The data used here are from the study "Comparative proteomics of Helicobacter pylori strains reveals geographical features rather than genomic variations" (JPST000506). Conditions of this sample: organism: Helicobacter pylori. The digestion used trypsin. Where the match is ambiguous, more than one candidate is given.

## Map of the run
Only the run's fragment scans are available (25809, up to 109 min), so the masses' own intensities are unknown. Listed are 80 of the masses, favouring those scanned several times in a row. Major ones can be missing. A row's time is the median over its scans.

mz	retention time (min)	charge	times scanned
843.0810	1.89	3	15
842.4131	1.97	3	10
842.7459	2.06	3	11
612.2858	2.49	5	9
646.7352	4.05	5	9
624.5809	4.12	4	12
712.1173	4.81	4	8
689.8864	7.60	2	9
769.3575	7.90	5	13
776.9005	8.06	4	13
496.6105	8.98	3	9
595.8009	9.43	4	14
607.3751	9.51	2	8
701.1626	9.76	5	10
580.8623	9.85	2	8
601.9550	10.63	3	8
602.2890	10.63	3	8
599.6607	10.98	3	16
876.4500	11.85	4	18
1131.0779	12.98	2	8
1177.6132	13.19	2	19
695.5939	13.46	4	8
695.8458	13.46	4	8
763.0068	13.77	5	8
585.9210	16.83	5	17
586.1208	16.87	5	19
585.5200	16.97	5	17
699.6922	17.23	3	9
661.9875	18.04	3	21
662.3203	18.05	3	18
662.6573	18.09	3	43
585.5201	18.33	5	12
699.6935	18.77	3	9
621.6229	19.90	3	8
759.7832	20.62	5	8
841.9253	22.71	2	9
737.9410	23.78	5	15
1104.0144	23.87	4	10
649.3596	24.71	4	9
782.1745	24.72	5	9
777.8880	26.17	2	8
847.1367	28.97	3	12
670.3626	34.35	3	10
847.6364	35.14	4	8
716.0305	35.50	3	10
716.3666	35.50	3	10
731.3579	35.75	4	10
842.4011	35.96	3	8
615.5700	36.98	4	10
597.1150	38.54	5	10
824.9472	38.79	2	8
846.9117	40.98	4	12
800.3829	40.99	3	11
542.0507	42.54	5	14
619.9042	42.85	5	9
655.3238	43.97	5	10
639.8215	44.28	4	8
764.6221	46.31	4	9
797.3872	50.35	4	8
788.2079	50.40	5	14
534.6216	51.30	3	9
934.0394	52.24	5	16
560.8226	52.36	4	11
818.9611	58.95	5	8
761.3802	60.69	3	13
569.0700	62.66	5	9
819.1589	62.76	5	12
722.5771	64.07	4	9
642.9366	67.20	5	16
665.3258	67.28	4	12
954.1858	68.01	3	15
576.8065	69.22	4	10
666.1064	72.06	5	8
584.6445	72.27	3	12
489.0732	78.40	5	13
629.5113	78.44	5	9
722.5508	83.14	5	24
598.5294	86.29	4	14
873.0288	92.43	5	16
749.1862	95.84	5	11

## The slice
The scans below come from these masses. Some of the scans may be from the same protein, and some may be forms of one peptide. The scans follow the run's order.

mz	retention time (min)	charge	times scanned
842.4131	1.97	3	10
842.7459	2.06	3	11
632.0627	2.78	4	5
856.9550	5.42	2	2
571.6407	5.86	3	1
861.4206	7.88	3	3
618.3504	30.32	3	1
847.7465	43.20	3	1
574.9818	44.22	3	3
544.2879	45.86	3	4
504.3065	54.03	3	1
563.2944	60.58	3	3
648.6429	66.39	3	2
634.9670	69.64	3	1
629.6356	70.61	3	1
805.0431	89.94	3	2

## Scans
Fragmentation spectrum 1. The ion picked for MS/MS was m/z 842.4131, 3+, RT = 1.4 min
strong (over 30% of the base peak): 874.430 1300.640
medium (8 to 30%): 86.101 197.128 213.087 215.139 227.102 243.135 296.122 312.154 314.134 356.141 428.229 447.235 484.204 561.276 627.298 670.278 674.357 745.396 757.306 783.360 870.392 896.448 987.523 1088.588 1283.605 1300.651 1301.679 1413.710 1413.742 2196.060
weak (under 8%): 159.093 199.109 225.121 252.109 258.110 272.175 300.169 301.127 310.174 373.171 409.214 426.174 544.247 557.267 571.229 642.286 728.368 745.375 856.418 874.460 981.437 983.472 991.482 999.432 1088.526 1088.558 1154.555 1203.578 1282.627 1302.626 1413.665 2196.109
Matched peaks:
| m/z | ion |
|---|---|
| 159.093 | W immonium |
| 215.139 | a2 |
| 225.121 | b2-H2O |
| 243.135 | b2 |
| 296.122 | int. SPE-H2O |
| 310.174 | y2 |
| 312.154 | b3-H2O |
| 314.134 | int. SPE |
| 356.141 | int. PEE |
| 409.214 | b4-H2O |
| 428.229 | int. QWL |
| 447.235 | y3 |
| 484.204 | int. PEEQ |
| 544.247 | y4-NH3 |
| 557.267 | int. EQWL |
| 561.276 | y4 |
| 627.298 | int. PDTIEA |
| 670.278 | int. PEEQW |
| 674.357 | y5 |
| 728.368 | y6-NH3 |
| 745.396 | y6 |
| 783.360 | int. PEEQWL |
| 856.418 | y7-H2O |
| 874.430 | y7 |
| 981.437 | b8-H2O |
| 987.523 | y8 |
| 999.432 | b8 |
| 1088.588 | y9 |
| 1203.578 | y10 |
| 1282.627 | y11-H2O |
| 1283.605 | y11-NH3 |
| 1300.651 | y11 |
| 1413.742 | y12 |
| 2196.109 | y18 |
Hits:
1. ELSPEEQWLLPDTIEAINHYK - 99%
From: Isocitrate dehydrogenase [NADP] (icd, P56063)

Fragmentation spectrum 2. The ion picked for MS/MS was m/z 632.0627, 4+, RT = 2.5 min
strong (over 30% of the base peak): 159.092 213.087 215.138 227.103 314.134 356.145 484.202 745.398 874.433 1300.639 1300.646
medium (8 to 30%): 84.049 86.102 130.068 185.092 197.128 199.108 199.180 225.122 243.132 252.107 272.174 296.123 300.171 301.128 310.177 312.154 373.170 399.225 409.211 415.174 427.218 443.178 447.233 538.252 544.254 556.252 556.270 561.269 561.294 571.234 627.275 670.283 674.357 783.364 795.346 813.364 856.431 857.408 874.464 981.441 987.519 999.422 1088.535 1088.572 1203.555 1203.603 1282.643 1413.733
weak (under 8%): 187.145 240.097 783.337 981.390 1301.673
The same neutral mass as scan 1, in a different charge state. Shared peaks include scan 1's y5, y6, y7, y8, y9, y10, y11 and y12.
Matched peaks:
| m/z | ion |
|---|---|
| 159.092 | W immonium |
| 185.092 | int. SP |
| 199.108 | int. PE-CO |
| 213.087 | int. PD |
| 215.138 | a2 |
| 225.122 | b2-H2O |
| 227.103 | int. PE |
| 243.132 | b2 |
| 252.107 | int. NH |
| 272.174 | int. WL-CO |
| 296.123 | int. SPE-H2O |
| 300.171 | int. WL |
| 301.128 | int. HY |
| 310.177 | y2 |
| 312.154 | b3-H2O |
| 314.134 | int. SPE |
| 356.145 | int. PEE |
| 399.225 | a4 |
| 409.211 | b4-H2O |
| 415.174 | int. NHY |
| 427.218 | b4 |
| 443.178 | int. SPEE |
| 447.233 | y3 |
| 484.202 | int. PEEQ |
| 538.252 | b5-H2O |
| 544.254 | y4-NH3 |
| 556.270 | b5 |
| 561.269 | y4 |
| 670.283 | int. PEEQW |
| 674.357 | y5 |
| 745.398 | y6 |
| 783.364 | int. PEEQWL |
| 795.346 | b7-H2O |
| 813.364 | b7 |
| 856.431 | y7-H2O |
| 857.408 | y7-NH3 |
| 874.433 | y7 |
| 981.441 | b8-H2O |
| 987.519 | y8 |
| 999.422 | b8 |
| 1088.572 | y9 |
| 1203.603 | y10 |
| 1282.643 | y11-H2O |
| 1300.646 | y11 |
| 1413.733 | y12 |
Hits:
1. ELSPEEQWLLPDTIEAINHYK - 99%
From: Isocitrate dehydrogenase [NADP] (icd, P56063)

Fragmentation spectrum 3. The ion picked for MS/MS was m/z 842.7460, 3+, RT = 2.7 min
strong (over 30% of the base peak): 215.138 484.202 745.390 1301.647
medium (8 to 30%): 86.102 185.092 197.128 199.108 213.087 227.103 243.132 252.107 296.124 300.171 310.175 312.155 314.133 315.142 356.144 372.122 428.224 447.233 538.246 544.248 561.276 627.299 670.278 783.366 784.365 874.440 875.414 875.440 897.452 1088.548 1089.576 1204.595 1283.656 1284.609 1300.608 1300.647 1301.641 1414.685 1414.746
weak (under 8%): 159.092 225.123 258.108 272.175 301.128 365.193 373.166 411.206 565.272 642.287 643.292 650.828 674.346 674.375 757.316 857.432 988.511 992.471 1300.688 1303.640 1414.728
Matched peaks:
| m/z | ion |
|---|---|
| 159.092 | W immonium |
| 215.138 | a2 |
| 225.123 | b2-H2O |
| 243.132 | b2 |
| 296.124 | int. SPE-H2O |
| 310.175 | y2 |
| 312.155 | b3-H2O |
| 314.133 | int. SPE |
| 356.144 | int. PEE |
| 365.193 | int. INH |
| 447.233 | y3 |
| 484.202 | int. PEEQ |
| 538.246 | b5-H2O |
| 544.248 | y4-NH3 |
| 561.276 | y4 |
| 627.299 | int. PDTIEA |
| 650.828 | y11++ |
| 670.278 | int. PEEQW |
| 745.390 | y6 |
| 783.366 | int. PEEQWL |
| 784.365 | int. PEEQWL M+1 |
| 874.440 | y7 |
| 875.440 | y7 M+1 |
| 1300.647 | y11 |
| 1301.641 | y11 M+1 |
| 1301.647 | y11 M+1 |
Hits:
1. ELSPEEQWLLPDTIEAINHYK at M+1 - 80%
From: Isocitrate dehydrogenase [NADP] (icd, P56063), if the peptide is right

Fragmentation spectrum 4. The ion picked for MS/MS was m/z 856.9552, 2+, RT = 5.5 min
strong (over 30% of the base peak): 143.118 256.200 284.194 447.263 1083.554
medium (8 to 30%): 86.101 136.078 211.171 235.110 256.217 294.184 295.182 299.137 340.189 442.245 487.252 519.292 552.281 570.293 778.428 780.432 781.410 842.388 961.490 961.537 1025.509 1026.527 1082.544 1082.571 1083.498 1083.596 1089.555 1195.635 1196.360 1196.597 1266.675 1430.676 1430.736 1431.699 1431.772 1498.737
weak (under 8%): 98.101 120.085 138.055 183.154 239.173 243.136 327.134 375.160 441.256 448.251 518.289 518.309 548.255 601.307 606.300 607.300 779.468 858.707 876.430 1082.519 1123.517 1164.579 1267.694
Matched peaks:
| m/z | ion |
|---|---|
| 136.078 | Y immonium |
| 143.118 | a1 |
| 235.110 | int. YA |
| 243.136 | int. LE |
| 256.200 | a2 |
| 284.194 | b2 |
| 294.184 | y2 |
| 340.189 | int. PLE |
| 441.256 | y3 |
| 447.263 | b3 |
| 518.289 | b4 |
| 552.281 | y4-H2O |
| 570.293 | y4 |
| 780.432 | y6 |
| 1082.544 | y10 |
| 1195.635 | y11 |
| 1266.675 | y12 |
Hits:
1. [Carbamidomethyl]-LLYAIGGSTPLEFFK - 70%
From: NAD(P)/FAD-dependent oxidoreductase (RGC53_06330, A0AAW8XE08), if the peptide is right

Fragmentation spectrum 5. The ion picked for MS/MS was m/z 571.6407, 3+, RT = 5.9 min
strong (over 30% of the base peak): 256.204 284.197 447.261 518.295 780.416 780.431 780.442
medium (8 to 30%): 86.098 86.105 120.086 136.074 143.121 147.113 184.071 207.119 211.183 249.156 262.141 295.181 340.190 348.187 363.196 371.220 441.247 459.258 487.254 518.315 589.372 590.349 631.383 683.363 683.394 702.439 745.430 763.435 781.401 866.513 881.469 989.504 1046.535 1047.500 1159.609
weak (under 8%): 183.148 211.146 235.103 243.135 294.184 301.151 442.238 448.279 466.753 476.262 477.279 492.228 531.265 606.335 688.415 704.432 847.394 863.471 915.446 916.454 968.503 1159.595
Matched peaks:
| m/z | ion |
|---|---|
| 86.098 | L/I immonium |
| 136.074 | Y immonium |
| 143.121 | a1 |
| 147.113 | y1 |
| 256.204 | a2 |
| 284.197 | b2 |
| 294.184 | y2 |
| 340.190 | int. PLE |
| 441.247 | y3 |
| 447.261 | b3 |
| 487.254 | int. PLEF |
| 518.295 | b4 |
| 631.383 | b5 |
| 683.363 | y5 |
| 688.415 | b6 |
| 745.430 | b7 |
| 780.431 | y6 |
| 863.471 | y7-H2O |
| 881.469 | y7 |
| 968.503 | y8 |
Hits:
1. [Carbamidomethyl]-LLYAIGGSTPLEFFK - 75%
From: NAD(P)/FAD-dependent oxidoreductase (RGC53_06330, A0AAW8XE08), if the peptide is right

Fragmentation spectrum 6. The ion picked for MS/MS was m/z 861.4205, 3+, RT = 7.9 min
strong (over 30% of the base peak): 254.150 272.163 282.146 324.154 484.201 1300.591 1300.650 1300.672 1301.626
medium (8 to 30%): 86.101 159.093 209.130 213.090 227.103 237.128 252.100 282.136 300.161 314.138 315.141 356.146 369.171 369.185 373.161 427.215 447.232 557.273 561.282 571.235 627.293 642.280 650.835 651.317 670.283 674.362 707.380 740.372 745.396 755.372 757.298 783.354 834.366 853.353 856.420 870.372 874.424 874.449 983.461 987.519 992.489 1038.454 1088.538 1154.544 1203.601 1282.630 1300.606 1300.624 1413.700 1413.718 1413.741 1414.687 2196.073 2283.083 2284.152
Matched peaks:
| m/z | ion |
|---|---|
| 159.093 | W immonium |
| 272.163 | a2 |
| 282.146 | b2-H2O |
| 300.161 | b2 |
| 356.146 | int. PEE |
| 369.171 | b3-H2O |
| 447.232 | y3 |
| 484.201 | int. PEEQ |
| 557.273 | int. EQWL |
| 561.282 | y4 |
| 650.835 | y11++ |
| 670.283 | int. PEEQW |
| 674.362 | y5 |
| 707.380 | y12++ |
| 745.396 | y6 |
| 853.353 | b7-NH3 |
| 856.420 | y7-H2O |
| 870.372 | b7 |
| 874.449 | y7 |
| 987.519 | y8 |
| 1038.454 | b8-H2O |
| 1203.601 | y10 |
| 1282.630 | b10 |
| 1300.650 | y11 |
| 1413.741 | y12 |
| 2196.073 | y18 |
Hits:
1. E[Carbamidomethyl]LSPEEQWLLPDTIEAINHYK - 35%
2. [Carbamidomethyl]-ELSPEEQWLLPDTIEAINHYK - 30%
The peaks do not settle the modification site.
From: Isocitrate dehydrogenase [NADP] (icd, P56063), if the peptide is right

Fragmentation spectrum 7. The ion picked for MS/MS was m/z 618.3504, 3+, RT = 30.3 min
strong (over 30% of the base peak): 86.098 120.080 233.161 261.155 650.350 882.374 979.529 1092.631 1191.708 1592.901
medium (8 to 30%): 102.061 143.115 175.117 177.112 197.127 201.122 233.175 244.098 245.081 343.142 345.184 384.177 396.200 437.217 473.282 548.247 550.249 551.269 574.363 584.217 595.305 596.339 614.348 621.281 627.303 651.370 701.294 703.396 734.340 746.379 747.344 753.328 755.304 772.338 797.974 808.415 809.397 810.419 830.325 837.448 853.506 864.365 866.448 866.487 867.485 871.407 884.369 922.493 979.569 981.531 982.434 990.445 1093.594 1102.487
Matched peaks:
| m/z | ion |
|---|---|
| 86.098 | L/I immonium |
| 120.080 | F immonium |
| 175.117 | y1 |
| 233.161 | a2 |
| 261.155 | b2 |
| 574.363 | y5 |
| 703.396 | y6 |
| 853.506 | y16++ |
| 866.487 | y7 |
| 979.569 | y8 |
| 1092.631 | y9 |
| 1191.708 | y10 |
| 1592.901 | y15 |
Hits:
1. FLSGSGLVLIYEALSKR - 99%
From: Glucokinase (glk, O25731)

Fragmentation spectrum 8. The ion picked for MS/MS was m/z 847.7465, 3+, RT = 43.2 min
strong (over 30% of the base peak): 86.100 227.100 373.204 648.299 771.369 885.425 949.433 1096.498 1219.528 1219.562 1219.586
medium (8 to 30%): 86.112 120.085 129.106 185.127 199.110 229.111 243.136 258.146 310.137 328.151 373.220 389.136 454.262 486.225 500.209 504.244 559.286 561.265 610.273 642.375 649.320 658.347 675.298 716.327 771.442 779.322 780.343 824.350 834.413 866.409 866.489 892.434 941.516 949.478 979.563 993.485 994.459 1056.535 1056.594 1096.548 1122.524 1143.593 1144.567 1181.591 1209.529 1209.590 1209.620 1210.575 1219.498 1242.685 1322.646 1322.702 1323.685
Matched peaks:
| m/z | ion |
|---|---|
| 258.146 | y2-H2O |
| 310.137 | int. PET-H2O |
| 328.151 | int. PET |
| 373.204 | y3 |
| 504.244 | y4 |
| 561.265 | y5 |
| 610.273 | y11++ |
| 648.299 | y6 |
| 779.322 | y7 |
| 892.434 | y8 |
| 949.433 | b8 |
| 993.485 | y9 |
| 1096.498 | b9 |
| 1122.524 | y10 |
| 1181.591 | a10 |
| 1209.590 | b10 |
| 1219.562 | y11 |
| 1322.702 | b11 |
Hits:
1. KVLC[Carbamidomethyl]DFDAFLLPETLMSGMPEK - 98%
From: Uncharacterized protein (F7218_05970, A0A7K1P129)

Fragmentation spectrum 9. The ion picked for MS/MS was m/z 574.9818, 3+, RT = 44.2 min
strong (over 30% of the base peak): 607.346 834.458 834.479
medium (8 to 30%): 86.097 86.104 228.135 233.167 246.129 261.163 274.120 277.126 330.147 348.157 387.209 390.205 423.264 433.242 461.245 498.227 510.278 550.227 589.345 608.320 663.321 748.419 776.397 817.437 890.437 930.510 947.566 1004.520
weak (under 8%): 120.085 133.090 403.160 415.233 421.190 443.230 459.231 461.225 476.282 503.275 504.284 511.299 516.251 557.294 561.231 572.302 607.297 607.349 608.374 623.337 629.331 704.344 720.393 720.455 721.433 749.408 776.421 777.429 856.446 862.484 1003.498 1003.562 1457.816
Matched peaks:
| m/z | ion |
|---|---|
| 86.097 | L/I immonium |
| 228.135 | int. LN |
| 233.167 | a2 |
| 261.163 | b2 |
| 330.147 | int. PSY-H2O |
| 348.157 | int. PSY |
| 387.209 | int. IC[Carbamidomethyl]L |
| 390.205 | b3 |
| 423.264 | y3 |
| 461.245 | int. LPSY |
| 516.251 | int. EIC[Carbamidomethyl]L |
| 589.345 | y5-H2O |
| 607.346 | y5 |
| 663.321 | b5 |
| 776.397 | b6 |
| 834.479 | y7 |
| 947.566 | y8 |
Hits:
1. LFEIC[Carbamidomethyl]LLNLPSYIK - 99%
From: 3'-5' exonuclease (C2842_07205, A0AAC8SBI1)

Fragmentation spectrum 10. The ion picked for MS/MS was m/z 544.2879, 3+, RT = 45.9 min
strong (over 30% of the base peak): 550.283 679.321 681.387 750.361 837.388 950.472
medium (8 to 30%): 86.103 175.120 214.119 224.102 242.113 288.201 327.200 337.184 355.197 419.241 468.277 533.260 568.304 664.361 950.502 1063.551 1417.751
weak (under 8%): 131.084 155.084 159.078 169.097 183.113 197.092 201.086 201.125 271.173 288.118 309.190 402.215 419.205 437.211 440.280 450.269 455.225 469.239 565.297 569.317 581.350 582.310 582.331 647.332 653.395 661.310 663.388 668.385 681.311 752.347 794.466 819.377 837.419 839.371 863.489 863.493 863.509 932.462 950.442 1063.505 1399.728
Matched peaks:
| m/z | ion |
|---|---|
| 175.120 | y1 |
| 197.092 | b2-NH3 |
| 201.086 | int. AE |
| 214.119 | b2 |
| 224.102 | int. PGS-H2O |
| 242.113 | int. PGS |
| 271.173 | y2-NH3 |
| 288.118 | int. SAE |
| 288.201 | y2 |
| 355.197 | int. PGSI |
| 402.215 | y3-NH3 |
| 419.205 | y7++ |
| 419.241 | y3 |
| 437.211 | b5-H2O |
| 455.225 | b5 |
| 468.277 | int. PGSII |
| 533.260 | y4-NH3 |
| 550.283 | y4 |
| 568.304 | b6 |
| 653.395 | a7 |
| 661.310 | y5-H2O |
| 663.388 | b7-H2O |
| 664.361 | b7-NH3 |
| 679.321 | y5 |
| 681.387 | b7 |
| 750.361 | y6 |
| 794.466 | b8 |
| 819.377 | y7-H2O |
| 837.388 | y7 |
| 863.493 | b9-H2O |
| 932.462 | y8-H2O |
| 950.472 | y8 |
| 1063.551 | y9 |
| 1399.728 | y13-H2O |
| 1417.751 | y13 |
Hits:
1. VNPGSIILSAEMMLR - 99%
From: Isocitrate dehydrogenase [NADP] (icd, P56063)

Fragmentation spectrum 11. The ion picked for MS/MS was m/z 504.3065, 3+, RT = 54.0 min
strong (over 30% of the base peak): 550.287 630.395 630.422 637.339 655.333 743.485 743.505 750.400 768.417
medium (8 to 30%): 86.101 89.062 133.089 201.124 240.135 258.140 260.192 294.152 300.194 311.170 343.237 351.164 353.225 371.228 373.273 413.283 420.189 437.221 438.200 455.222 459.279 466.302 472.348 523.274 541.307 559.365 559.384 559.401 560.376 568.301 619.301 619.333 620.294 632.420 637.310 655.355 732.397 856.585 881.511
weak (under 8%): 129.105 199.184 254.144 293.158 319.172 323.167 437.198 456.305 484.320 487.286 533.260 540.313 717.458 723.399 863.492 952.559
Matched peaks:
| m/z | ion |
|---|---|
| 201.124 | int. SI |
| 260.192 | y2 |
| 293.158 | b3-H2O |
| 311.170 | b3 |
| 351.164 | b4-NH3 |
| 371.228 | int. LASV |
| 437.221 | b5-H2O |
| 438.200 | b5-NH3 |
| 455.222 | b5 |
| 472.348 | y4 |
| 540.313 | a6 |
| 559.384 | y5 |
| 568.301 | b6 |
| 630.422 | y6 |
| 637.339 | b7-H2O |
| 655.333 | b7 |
| 743.505 | y7 |
| 750.400 | b8-H2O |
| 768.417 | b8 |
| 856.585 | y8 |
| 863.492 | b9-H2O |
| 881.511 | b9 |
| 952.559 | b10 |
Hits:
1. NPVGSISLLASVLLK - 99%
From: Sensor histidine kinase FlgS (flgS, O25026)

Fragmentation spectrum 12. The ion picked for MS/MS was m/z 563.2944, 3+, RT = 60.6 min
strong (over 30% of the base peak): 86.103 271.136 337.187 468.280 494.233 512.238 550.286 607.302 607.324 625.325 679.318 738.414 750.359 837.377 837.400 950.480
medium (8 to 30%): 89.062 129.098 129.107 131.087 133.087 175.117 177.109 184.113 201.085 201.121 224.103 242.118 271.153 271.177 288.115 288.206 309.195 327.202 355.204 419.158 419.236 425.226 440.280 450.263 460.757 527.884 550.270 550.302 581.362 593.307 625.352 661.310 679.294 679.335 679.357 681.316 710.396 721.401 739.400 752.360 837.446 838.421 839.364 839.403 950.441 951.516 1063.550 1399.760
Compared with scan 10, this peptide measures about 57.02 Da heavier. Shared peaks include scan 10's y2, y3, y4, y5, y6, y7, y8 and y9. Moved by the same mass: scan 10's b2 to 271.136, b5 to 512.238, b6 to 625.325, b7 to 738.414.
Matched peaks:
| m/z | ion |
|---|---|
| 175.117 | y1 |
| 201.085 | int. AE |
| 201.121 | int. SI |
| 271.136 | b2 |
| 271.177 | y2-NH3 |
| 288.115 | int. SAE |
| 288.206 | y2 |
| 419.158 | int. SAEM |
| 419.236 | y3 |
| 468.280 | int. PGSII |
| 494.233 | b5-H2O |
| 512.238 | b5 |
| 550.286 | y4 |
| 581.362 | int. PGSIIL |
| 607.324 | b6-H2O |
| 625.325 | b6 |
| 661.310 | y5-H2O |
| 679.335 | y5 |
| 721.401 | b7-NH3 |
| 738.414 | b7 |
| 750.359 | y6 |
| 837.400 | y7 |
| 950.480 | y8 |
| 1063.550 | y9 |
| 1399.760 | y13-H2O |
Hits:
1. [Carbamidomethyl]-VNPGSIILSAEMMLR - 70%
From: Isocitrate dehydrogenase [NADP] (icd, P56063), if the peptide is right

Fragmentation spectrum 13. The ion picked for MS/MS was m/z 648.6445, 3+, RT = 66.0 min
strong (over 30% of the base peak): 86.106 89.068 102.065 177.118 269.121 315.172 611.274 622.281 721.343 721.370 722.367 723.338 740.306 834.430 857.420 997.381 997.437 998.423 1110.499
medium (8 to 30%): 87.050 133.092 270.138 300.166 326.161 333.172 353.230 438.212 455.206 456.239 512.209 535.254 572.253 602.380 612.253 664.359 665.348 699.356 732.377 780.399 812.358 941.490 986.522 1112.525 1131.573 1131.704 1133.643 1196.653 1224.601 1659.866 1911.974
Matched peaks:
| m/z | ion |
|---|---|
| 315.172 | y2-H2O |
| 333.172 | y2 |
| 512.209 | b4 |
| 535.254 | y4 |
| 611.274 | b5 |
| 622.281 | y5 |
| 721.343 | y6 |
| 740.306 | b6 |
| 834.430 | y7 |
| 997.437 | b9 |
| 1110.499 | b10 |
Hits:
1. HMGWVEAADLIVSAME[Carbamidomethyl]K - 55%
2. HMGWVEAADLIVSAMEK[Carbamidomethyl] - 10%
3. HMGWVEAADLIVSAM[Carbamidomethyl]EK - 10%
The peaks do not settle the modification site.
From: Isocitrate dehydrogenase [NADP] (icd, P56063), if the peptide is right

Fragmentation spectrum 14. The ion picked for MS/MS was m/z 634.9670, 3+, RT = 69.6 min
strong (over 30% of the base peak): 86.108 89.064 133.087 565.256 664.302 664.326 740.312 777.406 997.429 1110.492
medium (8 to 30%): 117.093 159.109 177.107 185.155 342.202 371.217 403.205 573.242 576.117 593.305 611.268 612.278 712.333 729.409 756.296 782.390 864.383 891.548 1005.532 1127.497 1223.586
Matched peaks:
| m/z | ion |
|---|---|
| 565.256 | y5 |
| 664.326 | y6 |
| 777.406 | y7 |
| 1005.532 | y9 |
Hits:
1. HM[Oxidation]GWVEAADLIVSAMEK - 85%
From: Isocitrate dehydrogenase [NADP] (icd, P56063)

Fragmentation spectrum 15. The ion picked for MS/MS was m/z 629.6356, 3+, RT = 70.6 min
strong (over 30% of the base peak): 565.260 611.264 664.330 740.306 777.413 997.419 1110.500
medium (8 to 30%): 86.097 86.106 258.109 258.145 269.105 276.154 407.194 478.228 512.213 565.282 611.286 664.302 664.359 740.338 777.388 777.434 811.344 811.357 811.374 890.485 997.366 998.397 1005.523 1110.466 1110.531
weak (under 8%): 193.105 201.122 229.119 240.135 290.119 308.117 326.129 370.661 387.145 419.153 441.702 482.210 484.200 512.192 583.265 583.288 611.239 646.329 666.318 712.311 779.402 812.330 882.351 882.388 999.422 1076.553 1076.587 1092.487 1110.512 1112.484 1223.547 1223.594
Relative to scan 14, the neutral mass is about 15.99 Da lighter. The peaks in common include that scan's y5, y6, y7 and y9.
Matched peaks:
| m/z | ion |
|---|---|
| 86.097 | L/I immonium |
| 201.122 | int. VE-CO |
| 229.119 | int. VE |
| 258.109 | int. AAD |
| 258.145 | y2-H2O |
| 269.105 | b2 |
| 276.154 | y2 |
| 308.117 | b3-H2O |
| 326.129 | b3 |
| 370.661 | b6++ |
| 407.194 | y3 |
| 441.702 | b8++ |
| 478.228 | y4 |
| 512.213 | b4 |
| 565.260 | y5 |
| 611.286 | b5 |
| 646.329 | y6-H2O |
| 664.330 | y6 |
| 740.306 | b6 |
| 777.413 | y7 |
| 811.357 | b7 |
| 882.388 | b8 |
| 890.485 | y8 |
| 997.419 | b9 |
| 1005.523 | y9 |
| 1076.553 | y10 |
| 1092.487 | b10-H2O |
| 1110.500 | b10 |
| 1223.594 | b11 |
Hits:
1. HMGWVEAADLIVSAMEK - 99%
From: Isocitrate dehydrogenase [NADP] (icd, P56063)

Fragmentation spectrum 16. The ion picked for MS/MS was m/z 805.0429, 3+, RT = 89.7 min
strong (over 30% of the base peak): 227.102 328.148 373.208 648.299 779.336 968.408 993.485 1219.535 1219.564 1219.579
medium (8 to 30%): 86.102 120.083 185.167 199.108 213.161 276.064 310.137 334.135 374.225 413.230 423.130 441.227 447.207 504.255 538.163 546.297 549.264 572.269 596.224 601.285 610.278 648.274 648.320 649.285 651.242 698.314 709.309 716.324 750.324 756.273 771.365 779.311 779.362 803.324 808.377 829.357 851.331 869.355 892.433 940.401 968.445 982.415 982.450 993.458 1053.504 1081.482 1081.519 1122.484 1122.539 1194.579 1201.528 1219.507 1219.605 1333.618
Against scan 8, the neutral mass is about 128.11 Da lighter. Recurring here: that scan's y3, y4, y6, y7, y8, y9, y11 and y11++. Shifted by that mass: scan 8's b9 to 968.408 (b8 here), b11 to 1194.579 (b10 here).
Matched peaks:
| m/z | ion |
|---|---|
| 120.083 | F immonium |
| 185.167 | a2 |
| 213.161 | b2 |
| 310.137 | int. PET-H2O |
| 328.148 | int. PET |
| 373.208 | y3 |
| 423.130 | int. C[Carbamidomethyl]DF |
| 504.255 | y4 |
| 538.163 | int. C[Carbamidomethyl]DFD |
| 601.285 | y11-H2O++ |
| 610.278 | y11++ |
| 648.299 | y6 |
| 750.324 | b6 |
| 779.336 | y7 |
| 803.324 | b7-H2O |
| 892.433 | y8 |
| 968.408 | b8 |
| 993.485 | y9 |
| 1053.504 | a9 |
| 1081.519 | b9 |
| 1194.579 | b10 |
| 1219.564 | y11 |
Hits:
1. VLC[Carbamidomethyl]DFDAFLLPETLMSGMPEK - 99%
From: Uncharacterized protein (F7218_05970, A0A7K1P129)

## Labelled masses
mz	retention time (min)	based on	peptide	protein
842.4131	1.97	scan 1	ELSPEEQWLLPDTIEAINHYK	icd
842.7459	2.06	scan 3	ELSPEEQWLLPDTIEAINHYK at M+1 (uncertain)	icd, if the peptide is right
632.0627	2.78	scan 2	ELSPEEQWLLPDTIEAINHYK	icd
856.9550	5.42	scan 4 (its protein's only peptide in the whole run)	[Carbamidomethyl]-LLYAIGGSTPLEFFK (uncertain)	NAD(P)/FAD-dependent oxidoreductase (A0AAW8XE08), if the peptide is right (rests on one peptide)
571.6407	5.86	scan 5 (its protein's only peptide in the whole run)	[Carbamidomethyl]-LLYAIGGSTPLEFFK (uncertain)	NAD(P)/FAD-dependent oxidoreductase (A0AAW8XE08), if the peptide is right (rests on one peptide)
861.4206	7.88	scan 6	E[Carbamidomethyl]LSPEEQWLLPDTIEAINHYK (only a guess)	icd, if the peptide is right
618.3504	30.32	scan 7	FLSGSGLVLIYEALSKR	glk
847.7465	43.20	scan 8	KVLC[Carbamidomethyl]DFDAFLLPETLMSGMPEK	Uncharacterized protein (A0A7K1P129)
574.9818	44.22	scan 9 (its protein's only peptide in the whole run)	LFEIC[Carbamidomethyl]LLNLPSYIK	3'-5' exonuclease (A0AAC8SBI1) (rests on one peptide)
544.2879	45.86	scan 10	VNPGSIILSAEMMLR	icd
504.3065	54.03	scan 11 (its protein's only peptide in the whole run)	NPVGSISLLASVLLK	flgS (rests on one peptide)
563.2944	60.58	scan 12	[Carbamidomethyl]-VNPGSIILSAEMMLR (uncertain)	icd, if the peptide is right
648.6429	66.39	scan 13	HMGWVEAADLIVSAME[Carbamidomethyl]K (uncertain)	icd, if the peptide is right
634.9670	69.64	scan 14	HM[Oxidation]GWVEAADLIVSAMEK	icd
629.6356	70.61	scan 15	HMGWVEAADLIVSAMEK	icd
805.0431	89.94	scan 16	VLC[Carbamidomethyl]DFDAFLLPETLMSGMPEK	Uncharacterized protein (A0A7K1P129)

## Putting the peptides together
- Scans 1, 2, 10, 14 and 15: 3 peptides of Isocitrate dehydrogenase [NADP] (icd, P56063). These scans cover residues 86-106 and 360-391 of its 425 residues. Scans 3, 6, 12 and 13 may belong here too.
- Scans 8 and 16: 2 peptides of Uncharacterized protein (F7218_05970, A0A7K1P129). These scans cover residues 69-90 of its 165 residues.